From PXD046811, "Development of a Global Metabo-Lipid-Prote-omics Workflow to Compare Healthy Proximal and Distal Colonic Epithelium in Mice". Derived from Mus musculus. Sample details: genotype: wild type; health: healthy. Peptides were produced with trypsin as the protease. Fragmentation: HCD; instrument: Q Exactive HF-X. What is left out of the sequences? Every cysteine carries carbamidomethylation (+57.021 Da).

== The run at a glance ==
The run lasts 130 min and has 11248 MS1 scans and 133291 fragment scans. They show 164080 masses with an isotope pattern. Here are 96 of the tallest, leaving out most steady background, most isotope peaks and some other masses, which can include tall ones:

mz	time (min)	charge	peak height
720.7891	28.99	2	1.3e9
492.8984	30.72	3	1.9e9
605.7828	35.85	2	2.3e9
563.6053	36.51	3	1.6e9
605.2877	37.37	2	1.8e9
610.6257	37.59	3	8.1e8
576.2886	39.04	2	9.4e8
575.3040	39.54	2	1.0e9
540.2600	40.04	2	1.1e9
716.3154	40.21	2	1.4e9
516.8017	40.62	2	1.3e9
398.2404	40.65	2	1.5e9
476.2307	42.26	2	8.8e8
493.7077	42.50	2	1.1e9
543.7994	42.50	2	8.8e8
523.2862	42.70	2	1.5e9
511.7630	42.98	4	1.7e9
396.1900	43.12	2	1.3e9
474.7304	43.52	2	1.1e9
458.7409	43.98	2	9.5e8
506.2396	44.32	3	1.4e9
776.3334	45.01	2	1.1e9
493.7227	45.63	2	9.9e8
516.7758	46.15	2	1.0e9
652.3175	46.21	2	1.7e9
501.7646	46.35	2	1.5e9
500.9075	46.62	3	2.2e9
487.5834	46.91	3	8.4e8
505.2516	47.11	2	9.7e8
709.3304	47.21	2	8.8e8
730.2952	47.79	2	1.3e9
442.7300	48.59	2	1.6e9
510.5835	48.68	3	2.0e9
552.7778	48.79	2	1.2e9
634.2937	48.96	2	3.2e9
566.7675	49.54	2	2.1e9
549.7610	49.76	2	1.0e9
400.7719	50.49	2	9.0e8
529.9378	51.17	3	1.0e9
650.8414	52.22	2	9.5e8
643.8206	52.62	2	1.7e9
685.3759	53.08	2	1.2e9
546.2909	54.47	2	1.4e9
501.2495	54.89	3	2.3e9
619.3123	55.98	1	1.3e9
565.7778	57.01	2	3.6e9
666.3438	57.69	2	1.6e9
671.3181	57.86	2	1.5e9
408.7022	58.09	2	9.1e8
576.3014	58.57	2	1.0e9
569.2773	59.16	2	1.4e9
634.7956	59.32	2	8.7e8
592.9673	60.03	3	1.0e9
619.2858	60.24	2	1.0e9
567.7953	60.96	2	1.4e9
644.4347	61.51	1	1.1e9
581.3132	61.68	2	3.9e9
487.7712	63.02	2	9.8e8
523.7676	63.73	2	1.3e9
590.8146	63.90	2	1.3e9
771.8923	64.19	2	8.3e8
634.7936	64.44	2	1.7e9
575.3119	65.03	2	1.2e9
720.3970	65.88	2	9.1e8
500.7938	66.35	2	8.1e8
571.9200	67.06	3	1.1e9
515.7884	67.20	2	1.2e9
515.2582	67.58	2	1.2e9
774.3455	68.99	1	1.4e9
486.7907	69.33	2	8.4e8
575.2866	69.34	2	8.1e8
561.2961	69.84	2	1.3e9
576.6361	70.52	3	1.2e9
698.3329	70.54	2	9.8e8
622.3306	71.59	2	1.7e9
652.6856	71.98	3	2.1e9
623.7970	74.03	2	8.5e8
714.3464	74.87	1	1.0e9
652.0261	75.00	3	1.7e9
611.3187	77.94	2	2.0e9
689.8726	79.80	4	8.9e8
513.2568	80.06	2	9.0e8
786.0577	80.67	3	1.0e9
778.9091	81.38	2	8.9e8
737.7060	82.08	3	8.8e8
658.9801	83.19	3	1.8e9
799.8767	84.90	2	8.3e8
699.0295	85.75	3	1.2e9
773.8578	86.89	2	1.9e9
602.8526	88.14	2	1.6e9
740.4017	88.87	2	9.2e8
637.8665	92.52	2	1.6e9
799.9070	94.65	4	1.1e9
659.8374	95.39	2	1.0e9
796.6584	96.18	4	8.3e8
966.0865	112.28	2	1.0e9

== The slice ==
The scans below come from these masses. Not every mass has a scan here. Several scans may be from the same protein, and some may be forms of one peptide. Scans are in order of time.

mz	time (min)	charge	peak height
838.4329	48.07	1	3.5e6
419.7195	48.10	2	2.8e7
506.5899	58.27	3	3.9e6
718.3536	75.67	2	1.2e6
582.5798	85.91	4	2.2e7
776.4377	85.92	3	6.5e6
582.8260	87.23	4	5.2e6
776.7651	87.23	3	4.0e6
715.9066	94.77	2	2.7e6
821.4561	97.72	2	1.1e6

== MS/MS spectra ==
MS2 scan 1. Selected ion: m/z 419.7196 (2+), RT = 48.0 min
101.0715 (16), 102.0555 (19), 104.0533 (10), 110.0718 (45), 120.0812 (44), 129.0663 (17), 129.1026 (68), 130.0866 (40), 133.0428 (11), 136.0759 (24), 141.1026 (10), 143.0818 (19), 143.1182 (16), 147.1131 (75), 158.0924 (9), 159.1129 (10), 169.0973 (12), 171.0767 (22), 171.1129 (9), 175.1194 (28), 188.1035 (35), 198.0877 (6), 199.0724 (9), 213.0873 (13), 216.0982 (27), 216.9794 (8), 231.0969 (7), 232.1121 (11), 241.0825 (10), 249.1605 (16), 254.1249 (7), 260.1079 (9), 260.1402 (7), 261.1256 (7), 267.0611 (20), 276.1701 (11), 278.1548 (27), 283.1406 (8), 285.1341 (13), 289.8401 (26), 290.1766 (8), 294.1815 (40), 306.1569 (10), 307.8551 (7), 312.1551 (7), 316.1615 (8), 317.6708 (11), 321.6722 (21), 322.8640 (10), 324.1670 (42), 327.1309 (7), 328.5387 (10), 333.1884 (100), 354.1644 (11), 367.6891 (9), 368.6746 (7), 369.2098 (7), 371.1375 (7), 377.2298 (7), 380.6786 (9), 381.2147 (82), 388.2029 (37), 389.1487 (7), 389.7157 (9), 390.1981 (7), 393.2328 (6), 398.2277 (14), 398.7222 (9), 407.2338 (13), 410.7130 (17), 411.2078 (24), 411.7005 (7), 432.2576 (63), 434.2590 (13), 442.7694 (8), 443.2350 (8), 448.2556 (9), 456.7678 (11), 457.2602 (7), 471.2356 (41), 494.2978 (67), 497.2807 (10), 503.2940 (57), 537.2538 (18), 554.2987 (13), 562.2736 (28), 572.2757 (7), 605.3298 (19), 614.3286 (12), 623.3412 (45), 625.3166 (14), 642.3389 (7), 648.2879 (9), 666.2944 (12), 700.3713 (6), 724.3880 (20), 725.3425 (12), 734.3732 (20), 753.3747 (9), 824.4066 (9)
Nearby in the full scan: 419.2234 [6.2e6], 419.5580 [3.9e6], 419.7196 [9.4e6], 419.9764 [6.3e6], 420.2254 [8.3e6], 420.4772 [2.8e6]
Proposed peptide: NTEISFK, high
From: Fatty acid-binding protein, adipocyte (Fabp4, P04117) (or a close relative)
Fragment annotation:
Imm-E 102.06
Imm-F 120.08
y1-H2O 129.10
y1-NH3 130.09
y1 147.11
a2 188.10
b2-H2O 198.09
b2-NH3 199.07
b2 216.10
y2-H2O 276.17
y2 294.18
b3-H2O 327.13
y3 381.21
precursor-H2O 2+ 410.71
precursor-NH3 2+ 411.21
y4 494.30
y5-H2O 605.33
y5 623.34
y6 724.39
Another precursor seems to contribute: SVHFPGQAVGTR (3+, m/z 419.22): y1 175.12, b3 324.17, y3 333.19, y4 432.26, b4 471.24, y5 503.29, b8 824.41

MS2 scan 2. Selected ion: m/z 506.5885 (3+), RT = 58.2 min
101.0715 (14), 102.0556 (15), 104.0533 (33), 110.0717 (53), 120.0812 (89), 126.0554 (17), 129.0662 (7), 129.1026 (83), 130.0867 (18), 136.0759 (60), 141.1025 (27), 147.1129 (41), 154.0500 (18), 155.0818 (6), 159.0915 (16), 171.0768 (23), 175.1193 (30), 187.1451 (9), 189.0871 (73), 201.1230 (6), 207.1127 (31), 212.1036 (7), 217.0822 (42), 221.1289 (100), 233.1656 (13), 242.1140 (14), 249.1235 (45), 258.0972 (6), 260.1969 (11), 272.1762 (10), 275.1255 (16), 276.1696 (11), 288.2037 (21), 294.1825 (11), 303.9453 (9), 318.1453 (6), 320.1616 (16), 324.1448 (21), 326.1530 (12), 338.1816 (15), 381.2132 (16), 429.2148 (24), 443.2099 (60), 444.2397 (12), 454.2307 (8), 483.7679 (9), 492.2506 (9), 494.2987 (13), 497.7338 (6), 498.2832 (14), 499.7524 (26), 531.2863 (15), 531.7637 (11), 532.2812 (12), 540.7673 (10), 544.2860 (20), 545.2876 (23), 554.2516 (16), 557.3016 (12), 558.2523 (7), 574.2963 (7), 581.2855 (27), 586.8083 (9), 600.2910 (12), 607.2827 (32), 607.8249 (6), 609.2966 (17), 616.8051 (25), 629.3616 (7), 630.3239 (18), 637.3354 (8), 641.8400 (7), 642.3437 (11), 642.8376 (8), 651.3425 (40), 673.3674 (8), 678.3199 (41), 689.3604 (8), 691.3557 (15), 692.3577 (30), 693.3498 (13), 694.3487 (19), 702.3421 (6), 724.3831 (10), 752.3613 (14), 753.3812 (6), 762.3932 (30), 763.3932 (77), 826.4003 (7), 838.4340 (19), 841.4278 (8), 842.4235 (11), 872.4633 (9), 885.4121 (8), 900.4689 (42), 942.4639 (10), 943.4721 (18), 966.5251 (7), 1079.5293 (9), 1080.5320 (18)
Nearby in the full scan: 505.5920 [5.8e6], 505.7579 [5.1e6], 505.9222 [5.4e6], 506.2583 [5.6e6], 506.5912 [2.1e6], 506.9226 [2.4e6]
Compared with scan 1, this peptide measures about 679.32 Da heavier. Recurring here: scan 1's y1, y2, y3, y4 and y6.
Proposed peptide: SESTFKNTEISFK, high
From: Fatty acid-binding protein, adipocyte (Fabp4, P04117)
Fragment annotation:
Imm-E 102.06
Imm-F 120.08
y1-H2O 129.10
y1-NH3 130.09
y1 147.11
a2 189.09
b2 217.08
y2-H2O 276.17
y2 294.18
y3 381.21
y8 2+ 483.77
y4 494.30
y9 2+ 557.30
y10 2+ 607.82
y11-H2O 2+ 642.34
y11 2+ 651.34
y6 724.38
y7 838.43
y8 966.53
Another precursor seems to contribute: TFAFTGPNR (2+, m/z 505.76): y1 175.12, b2 249.12, b3 320.16, y5 544.29, y6 691.36, y7 762.39

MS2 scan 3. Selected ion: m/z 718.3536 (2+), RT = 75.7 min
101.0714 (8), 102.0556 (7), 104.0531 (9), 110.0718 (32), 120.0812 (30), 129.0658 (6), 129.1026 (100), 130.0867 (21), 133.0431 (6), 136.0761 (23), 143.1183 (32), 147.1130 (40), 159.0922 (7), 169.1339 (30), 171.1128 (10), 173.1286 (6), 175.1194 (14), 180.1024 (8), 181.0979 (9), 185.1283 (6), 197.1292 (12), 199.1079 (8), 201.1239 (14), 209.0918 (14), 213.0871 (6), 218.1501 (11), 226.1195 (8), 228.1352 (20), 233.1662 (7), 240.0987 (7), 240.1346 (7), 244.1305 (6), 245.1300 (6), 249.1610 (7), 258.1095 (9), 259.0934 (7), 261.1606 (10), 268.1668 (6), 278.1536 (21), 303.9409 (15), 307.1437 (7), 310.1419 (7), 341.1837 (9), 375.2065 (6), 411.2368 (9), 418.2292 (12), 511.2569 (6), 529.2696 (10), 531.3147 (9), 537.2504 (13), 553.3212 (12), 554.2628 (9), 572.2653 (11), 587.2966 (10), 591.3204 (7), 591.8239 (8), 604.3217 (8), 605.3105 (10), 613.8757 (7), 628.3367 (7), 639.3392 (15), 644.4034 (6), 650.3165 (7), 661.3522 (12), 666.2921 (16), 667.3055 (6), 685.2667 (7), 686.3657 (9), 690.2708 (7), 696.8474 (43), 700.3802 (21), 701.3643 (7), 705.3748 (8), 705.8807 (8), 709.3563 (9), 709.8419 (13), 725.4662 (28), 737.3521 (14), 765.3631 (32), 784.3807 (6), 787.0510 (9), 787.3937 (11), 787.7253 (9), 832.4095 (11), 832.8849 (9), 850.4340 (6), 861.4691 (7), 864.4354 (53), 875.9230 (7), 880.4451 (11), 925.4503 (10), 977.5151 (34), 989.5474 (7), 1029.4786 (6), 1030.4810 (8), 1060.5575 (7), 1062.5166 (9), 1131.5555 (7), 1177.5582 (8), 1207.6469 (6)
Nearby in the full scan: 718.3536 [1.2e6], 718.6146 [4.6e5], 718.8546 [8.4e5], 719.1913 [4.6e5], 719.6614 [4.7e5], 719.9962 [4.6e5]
Proposed peptide: [Carbamyl]-DGDKLVVECVMK, medium; DGDK[Carbamyl]LVVECVMK, very low
The peaks do not settle the modification site.
From: Fatty acid-binding protein, adipocyte (Fabp4, P04117)
Fragment annotation, taking the likeliest candidate:
Imm-E 102.06
Imm-M 104.05
y1-H2O 129.10
y1-NH3 130.09
Imm-C(cam) 133.04
y1 147.11
y2 278.15
y4 537.25
b5-H2O 554.26
b5 572.27
y11 2+ 639.34
y5 666.29
precursor-H2O 2+ 709.36
precursor-NH3 2+ 709.84
y6 765.36
y7 864.44
y8 977.52

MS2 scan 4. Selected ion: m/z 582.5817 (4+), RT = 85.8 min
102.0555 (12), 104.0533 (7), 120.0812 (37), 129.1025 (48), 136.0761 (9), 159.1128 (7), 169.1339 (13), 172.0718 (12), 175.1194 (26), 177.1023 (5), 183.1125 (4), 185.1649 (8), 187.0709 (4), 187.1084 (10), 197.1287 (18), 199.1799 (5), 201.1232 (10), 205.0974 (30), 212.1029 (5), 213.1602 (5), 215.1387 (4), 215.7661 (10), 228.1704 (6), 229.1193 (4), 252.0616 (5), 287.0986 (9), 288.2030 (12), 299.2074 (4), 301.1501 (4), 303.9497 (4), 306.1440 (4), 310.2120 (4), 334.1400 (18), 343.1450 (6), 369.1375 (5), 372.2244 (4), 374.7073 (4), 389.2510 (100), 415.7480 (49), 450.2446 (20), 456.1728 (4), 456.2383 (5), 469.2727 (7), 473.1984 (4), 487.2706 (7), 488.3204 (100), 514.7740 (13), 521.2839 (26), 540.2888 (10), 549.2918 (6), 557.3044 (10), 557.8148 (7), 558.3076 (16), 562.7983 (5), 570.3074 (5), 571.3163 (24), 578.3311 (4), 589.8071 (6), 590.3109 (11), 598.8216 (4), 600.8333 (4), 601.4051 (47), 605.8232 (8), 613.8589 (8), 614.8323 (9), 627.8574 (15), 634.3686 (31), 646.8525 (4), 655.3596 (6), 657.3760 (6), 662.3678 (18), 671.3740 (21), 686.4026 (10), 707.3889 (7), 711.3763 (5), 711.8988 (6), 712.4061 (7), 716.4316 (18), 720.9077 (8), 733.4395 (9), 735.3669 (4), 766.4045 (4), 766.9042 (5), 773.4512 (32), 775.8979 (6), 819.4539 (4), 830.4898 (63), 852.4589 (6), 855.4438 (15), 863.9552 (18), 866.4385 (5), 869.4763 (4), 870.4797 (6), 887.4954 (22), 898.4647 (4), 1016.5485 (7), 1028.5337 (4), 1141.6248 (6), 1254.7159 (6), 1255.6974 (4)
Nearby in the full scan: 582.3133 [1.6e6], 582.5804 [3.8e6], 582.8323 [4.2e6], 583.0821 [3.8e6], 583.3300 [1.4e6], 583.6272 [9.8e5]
Proposed peptide: KVAGMAKPNMIISVNGDLVTIR, high
From: Fatty acid-binding protein, adipocyte (Fabp4, P04117)
Fragment annotation:
Imm-M 104.05
int(SV-CO) 159.11
int(NG) 172.07
y1 175.12
int(IS-H2O) 183.11
int(LV-CO) 185.16
int(SV) 187.11
int(TI-H2O) 197.13
int(IS) 201.12
int(PN) 212.10
int(LV) 213.16
int(TI) 215.14
b2 228.17
int(DL) 229.12
int(NGD) 287.10
y2 288.20
b3 299.21
int(SVN) 301.15
int(PNM) 343.15
y3-NH3 372.22
y3 389.25
b5 487.27
y4 488.32
b10 2+ 514.77
b6 558.31
b11-NH3 2+ 562.80
b11 2+ 571.32
y5 601.41
b12 2+ 627.86
b13-H2O 2+ 662.37
b13 2+ 671.37
b7 686.40
y13-NH3 2+ 707.39
b14-H2O 2+ 711.90
b14-H2O 2+ 13C 712.41
y6 716.43
b14 2+ 720.91
y7 773.45
b17-NH3 2+ 855.44
b17 2+ 863.96
y8 887.50
b10 1028.53
b11 1141.62
b12 1254.72
Another precursor seems to contribute: FGEPVLAGFAR (2+, m/z 582.32): b2 205.10, b3 334.14, y4 450.24, y5 521.28, y6 634.37, y7 733.44, y8 830.49, y10 1016.55

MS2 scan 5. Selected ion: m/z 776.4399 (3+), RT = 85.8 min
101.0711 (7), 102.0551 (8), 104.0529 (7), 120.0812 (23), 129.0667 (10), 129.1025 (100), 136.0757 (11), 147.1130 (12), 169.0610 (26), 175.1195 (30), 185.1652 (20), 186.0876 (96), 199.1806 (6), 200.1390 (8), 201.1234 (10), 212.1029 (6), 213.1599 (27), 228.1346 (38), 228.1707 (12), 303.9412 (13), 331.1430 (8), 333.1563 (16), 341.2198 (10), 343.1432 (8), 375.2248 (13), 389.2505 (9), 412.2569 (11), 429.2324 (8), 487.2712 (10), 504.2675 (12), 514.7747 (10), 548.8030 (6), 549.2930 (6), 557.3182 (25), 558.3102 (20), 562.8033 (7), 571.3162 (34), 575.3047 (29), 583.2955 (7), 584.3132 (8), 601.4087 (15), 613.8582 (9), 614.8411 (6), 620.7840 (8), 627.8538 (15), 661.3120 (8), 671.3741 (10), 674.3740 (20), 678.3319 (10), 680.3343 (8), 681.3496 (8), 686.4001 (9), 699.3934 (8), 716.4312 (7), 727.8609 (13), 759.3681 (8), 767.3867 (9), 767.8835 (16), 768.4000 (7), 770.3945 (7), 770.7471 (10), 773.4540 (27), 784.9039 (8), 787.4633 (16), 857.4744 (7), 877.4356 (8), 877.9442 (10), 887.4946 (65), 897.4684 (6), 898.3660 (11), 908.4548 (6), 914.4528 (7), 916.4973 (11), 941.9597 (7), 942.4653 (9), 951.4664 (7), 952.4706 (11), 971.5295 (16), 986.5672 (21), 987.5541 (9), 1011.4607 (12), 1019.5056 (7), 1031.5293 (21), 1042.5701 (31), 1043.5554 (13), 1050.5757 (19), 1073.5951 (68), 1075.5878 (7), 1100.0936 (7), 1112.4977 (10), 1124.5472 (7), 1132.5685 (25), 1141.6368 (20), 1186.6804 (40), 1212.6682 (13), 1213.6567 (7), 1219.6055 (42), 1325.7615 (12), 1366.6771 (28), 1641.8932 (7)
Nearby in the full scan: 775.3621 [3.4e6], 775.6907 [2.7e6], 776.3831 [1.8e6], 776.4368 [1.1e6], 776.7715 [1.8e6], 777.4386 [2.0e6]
The same neutral mass as scan 4, at another charge and at about the same time. Recurring here: scan 4's b12 2+, b13 2+, y1, y3, y5, y6, y7 and y8.
Proposed peptide: KVAGMAKPNMIISVNGDLVTIR, high
From: Fatty acid-binding protein, adipocyte (Fabp4, P04117)
Fragment annotation:
Imm-M 104.05
y1 175.12
int(VAG) 228.13
b2 228.17
int(AGMA) 331.14
int(PNM) 343.14
y3 389.25
int(DLVT) 429.23
b5 487.27
b10 2+ 514.77
b6 558.31
b11-NH3 2+ 562.80
b11 2+ 571.32
y5 601.41
b12 2+ 627.85
b13 2+ 671.37
b7 686.40
y6 716.43
y7 773.45
y8 887.49
y9 986.57
y20 2+ 1050.58
y10 1073.60
y21 2+ 1100.09
b11 1141.64
y11 1186.68
y15 1641.89

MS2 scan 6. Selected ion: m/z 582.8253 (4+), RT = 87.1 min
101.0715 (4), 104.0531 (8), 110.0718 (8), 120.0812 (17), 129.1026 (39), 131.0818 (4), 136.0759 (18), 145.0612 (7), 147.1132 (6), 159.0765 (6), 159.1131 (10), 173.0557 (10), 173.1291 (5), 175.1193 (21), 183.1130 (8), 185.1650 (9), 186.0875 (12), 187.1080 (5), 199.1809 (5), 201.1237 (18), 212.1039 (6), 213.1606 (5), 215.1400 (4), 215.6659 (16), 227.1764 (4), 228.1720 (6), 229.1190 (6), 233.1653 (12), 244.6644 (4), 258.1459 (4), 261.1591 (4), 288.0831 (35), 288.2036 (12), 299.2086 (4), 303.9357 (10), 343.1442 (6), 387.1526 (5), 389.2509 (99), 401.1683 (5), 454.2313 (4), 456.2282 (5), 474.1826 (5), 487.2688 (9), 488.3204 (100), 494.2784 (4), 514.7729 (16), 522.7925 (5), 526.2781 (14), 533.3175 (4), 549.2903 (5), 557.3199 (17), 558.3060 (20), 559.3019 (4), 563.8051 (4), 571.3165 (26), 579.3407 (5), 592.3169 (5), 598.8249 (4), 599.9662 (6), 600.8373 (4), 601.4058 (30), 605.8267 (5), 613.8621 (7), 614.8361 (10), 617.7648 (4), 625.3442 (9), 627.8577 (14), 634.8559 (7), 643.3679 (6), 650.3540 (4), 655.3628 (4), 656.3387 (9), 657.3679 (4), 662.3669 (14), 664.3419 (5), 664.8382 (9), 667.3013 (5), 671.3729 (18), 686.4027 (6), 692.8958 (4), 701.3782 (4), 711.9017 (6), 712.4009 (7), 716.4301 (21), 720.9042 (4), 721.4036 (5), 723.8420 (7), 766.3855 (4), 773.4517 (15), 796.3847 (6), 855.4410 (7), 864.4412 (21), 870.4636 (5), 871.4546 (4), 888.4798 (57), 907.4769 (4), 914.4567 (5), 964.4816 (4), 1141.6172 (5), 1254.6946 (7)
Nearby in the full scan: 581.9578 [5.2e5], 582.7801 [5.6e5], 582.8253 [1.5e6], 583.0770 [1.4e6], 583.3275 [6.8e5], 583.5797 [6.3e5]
Compared with scan 5, the neutral mass is about 0.97 Da heavier. Recurring here: scan 5's b11 2+, b12 2+, b13 2+, y1, y3, y5, y6 and y7. Shifted by that mass: scan 5's y8 to 888.48.
Proposed peptide: KVAGMAKPNMIISVN[Deamidated]GDLVTIR, high
From: Fatty acid-binding protein, adipocyte (Fabp4, P04117)
Fragment annotation:
Imm-M 104.05
int(N[Deamidated]G-CO) 145.06
int(SV-CO) 159.11
int(N[Deamidated]G) 173.06
int(IS-CO) 173.13
y1 175.12
int(IS-H2O) 183.11
int(LV-CO) 185.17
int(SV) 187.11
int(II-CO) 199.18
int(IS) 201.12
int(PN) 212.10
int(LV) 213.16
int(TI) 215.14
int(II) 227.18
b2 228.17
int(DL) 229.12
y4 2+ 244.66
int(N[Deamidated]GD) 288.08
y2 288.20
b3 299.21
int(PNM) 343.14
int(VN[Deamidated]GD) 387.15
y3 389.25
int(N[Deamidated]GDL) 401.17
int(PNMI) 456.23
b5 487.27
y4 488.32
y9 2+ 494.28
b10 2+ 514.77
b6 558.31
b11 2+ 571.32
y5 601.41
b12 2+ 627.86
b13-H2O 2+ 662.37
b13 2+ 671.37
b7 686.40
b14-H2O 2+ 711.90
b14-NH3 2+ 712.40
y6 716.43
b14 2+ 720.90
b14 2+ 13C 721.40
y7 773.45
b17-H2O 2+ 855.44
b17 2+ 864.44
y8-H2O 870.46
y8-NH3 871.45
y8 888.48
b11 1141.62

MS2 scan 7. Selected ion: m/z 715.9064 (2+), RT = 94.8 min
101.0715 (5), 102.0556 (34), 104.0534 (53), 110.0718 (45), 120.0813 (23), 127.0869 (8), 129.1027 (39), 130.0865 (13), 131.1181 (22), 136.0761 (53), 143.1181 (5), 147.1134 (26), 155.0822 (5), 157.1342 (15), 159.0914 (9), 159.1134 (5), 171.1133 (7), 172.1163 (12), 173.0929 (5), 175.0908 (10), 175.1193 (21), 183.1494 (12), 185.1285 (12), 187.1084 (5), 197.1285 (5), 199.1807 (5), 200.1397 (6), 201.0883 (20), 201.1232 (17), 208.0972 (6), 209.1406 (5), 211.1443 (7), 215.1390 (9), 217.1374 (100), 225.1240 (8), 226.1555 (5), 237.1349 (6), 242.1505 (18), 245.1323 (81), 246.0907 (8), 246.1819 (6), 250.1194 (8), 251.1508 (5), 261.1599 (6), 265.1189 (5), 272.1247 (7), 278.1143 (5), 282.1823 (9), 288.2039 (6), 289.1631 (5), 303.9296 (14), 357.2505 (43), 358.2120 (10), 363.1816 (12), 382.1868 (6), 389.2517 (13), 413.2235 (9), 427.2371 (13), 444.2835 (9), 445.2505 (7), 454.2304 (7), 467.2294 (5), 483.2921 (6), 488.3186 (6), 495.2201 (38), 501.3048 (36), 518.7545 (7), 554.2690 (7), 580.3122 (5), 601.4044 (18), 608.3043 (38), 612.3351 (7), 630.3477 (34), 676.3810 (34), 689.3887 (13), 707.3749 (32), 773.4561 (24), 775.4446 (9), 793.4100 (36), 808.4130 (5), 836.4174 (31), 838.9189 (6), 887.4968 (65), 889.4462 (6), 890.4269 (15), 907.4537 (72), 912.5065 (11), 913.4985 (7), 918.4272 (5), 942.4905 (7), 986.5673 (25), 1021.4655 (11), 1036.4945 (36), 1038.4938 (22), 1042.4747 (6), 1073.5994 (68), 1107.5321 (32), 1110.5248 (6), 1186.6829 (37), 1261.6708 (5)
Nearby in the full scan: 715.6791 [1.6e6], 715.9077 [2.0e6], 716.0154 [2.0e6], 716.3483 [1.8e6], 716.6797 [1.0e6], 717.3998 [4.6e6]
Against scan 4, the neutral mass is about 896.50 Da lighter. The peaks in common include that scan's y1, y2, y3, y4, y5, y7 and y8. Moved by the same mass: that scan's b11 to 245.13 (b2 here).
Proposed peptide: MIISVNGDLVTIR, high
From: Fatty acid-binding protein, adipocyte (Fabp4, P04117)
Fragment annotation:
Imm-M 104.05
y1 175.12
a2 217.14
b2 245.13
y2 288.20
y3 389.25
b4-H2O 427.24
b4 445.25
y4 488.32
y5 601.40
y7 773.46
y8 887.50
y9 986.57
y10 1073.60
y11 1186.68

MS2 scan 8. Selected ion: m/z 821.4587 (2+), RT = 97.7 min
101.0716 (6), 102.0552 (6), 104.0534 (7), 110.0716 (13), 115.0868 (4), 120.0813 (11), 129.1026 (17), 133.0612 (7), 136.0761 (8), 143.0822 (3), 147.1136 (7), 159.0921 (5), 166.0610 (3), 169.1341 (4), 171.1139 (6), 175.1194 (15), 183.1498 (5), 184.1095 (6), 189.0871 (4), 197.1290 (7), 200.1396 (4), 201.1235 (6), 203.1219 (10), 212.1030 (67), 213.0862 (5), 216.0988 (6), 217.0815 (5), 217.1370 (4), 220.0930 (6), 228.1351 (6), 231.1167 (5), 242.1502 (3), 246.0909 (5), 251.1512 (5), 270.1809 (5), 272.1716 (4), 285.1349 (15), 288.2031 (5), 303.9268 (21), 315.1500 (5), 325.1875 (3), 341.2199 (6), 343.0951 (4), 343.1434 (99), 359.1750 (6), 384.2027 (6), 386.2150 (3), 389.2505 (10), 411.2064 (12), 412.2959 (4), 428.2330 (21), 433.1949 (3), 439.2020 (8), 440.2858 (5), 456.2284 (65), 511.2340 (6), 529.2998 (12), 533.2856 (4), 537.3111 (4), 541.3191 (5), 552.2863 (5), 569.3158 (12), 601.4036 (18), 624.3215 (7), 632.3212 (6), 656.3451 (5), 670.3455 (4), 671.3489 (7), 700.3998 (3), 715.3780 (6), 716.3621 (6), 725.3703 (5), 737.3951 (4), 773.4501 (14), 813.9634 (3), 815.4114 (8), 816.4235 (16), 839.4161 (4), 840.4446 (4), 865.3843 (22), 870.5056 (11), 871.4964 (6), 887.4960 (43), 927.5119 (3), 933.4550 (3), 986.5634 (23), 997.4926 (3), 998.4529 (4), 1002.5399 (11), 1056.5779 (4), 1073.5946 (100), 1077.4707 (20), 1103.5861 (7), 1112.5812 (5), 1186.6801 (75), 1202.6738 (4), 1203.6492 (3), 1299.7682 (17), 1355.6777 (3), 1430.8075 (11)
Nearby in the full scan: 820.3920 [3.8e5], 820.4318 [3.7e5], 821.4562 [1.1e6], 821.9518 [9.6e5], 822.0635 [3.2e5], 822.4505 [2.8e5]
Compared with scan 7, this peptide measures about 211.10 Da heavier. Shared peaks include that scan's y2, y3, y5, y7, y8, y9, y10 and y11. Moved by the same mass: that scan's b2 to 456.23 (b4 here), b4 to 656.35 (b6 here).
Proposed peptide: PNMIISVNGDLVTIR, high
From: Fatty acid-binding protein, adipocyte (Fabp4, P04117)
Fragment annotation:
Imm-M 104.05
y1 175.12
a2 184.11
int(IS) 201.12
b2 212.10
int(NM) 246.09
y2 288.20
a3 315.15
b3 343.14
int(NMI) 359.18
y3 389.25
a4 428.23
b4-NH3 439.20
b4 456.23
a5 541.32
b5-NH3 552.29
b5 569.32
y5 601.40
b6 656.35
b7-H2O 737.40
y7 773.45
y8 887.50
y9 986.56
y10-NH3 1056.58
y10 1073.59
y11 1186.68
y12 1299.77
y13 1430.81

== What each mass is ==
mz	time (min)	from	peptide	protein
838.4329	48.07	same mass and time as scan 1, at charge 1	NTEISFK	Fabp4 (or a close relative)
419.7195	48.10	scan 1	NTEISFK	Fabp4 (or a close relative)
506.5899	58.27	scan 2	SESTFKNTEISFK	Fabp4
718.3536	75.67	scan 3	[Carbamyl]-DGDKLVVECVMK (site uncertain)	Fabp4
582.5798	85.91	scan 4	KVAGMAKPNMIISVNGDLVTIR	Fabp4
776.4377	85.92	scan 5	KVAGMAKPNMIISVNGDLVTIR	Fabp4
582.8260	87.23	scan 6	KVAGMAKPNMIISVN[Deamidated]GDLVTIR	Fabp4
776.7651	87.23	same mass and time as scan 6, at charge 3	KVAGMAKPNMIISVN[Deamidated]GDLVTIR	Fabp4
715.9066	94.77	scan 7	MIISVNGDLVTIR	Fabp4
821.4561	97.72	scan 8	PNMIISVNGDLVTIR	Fabp4

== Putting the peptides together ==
- Scans 1, 2, 3, 4, 5, 6, 7 and 8: 6 peptides of Fatty acid-binding protein, adipocyte (Fabp4, P04117). These scans cover residues 32-66 and 110-121 of its 132 residues. 1 of the peptides could also come from a close relative.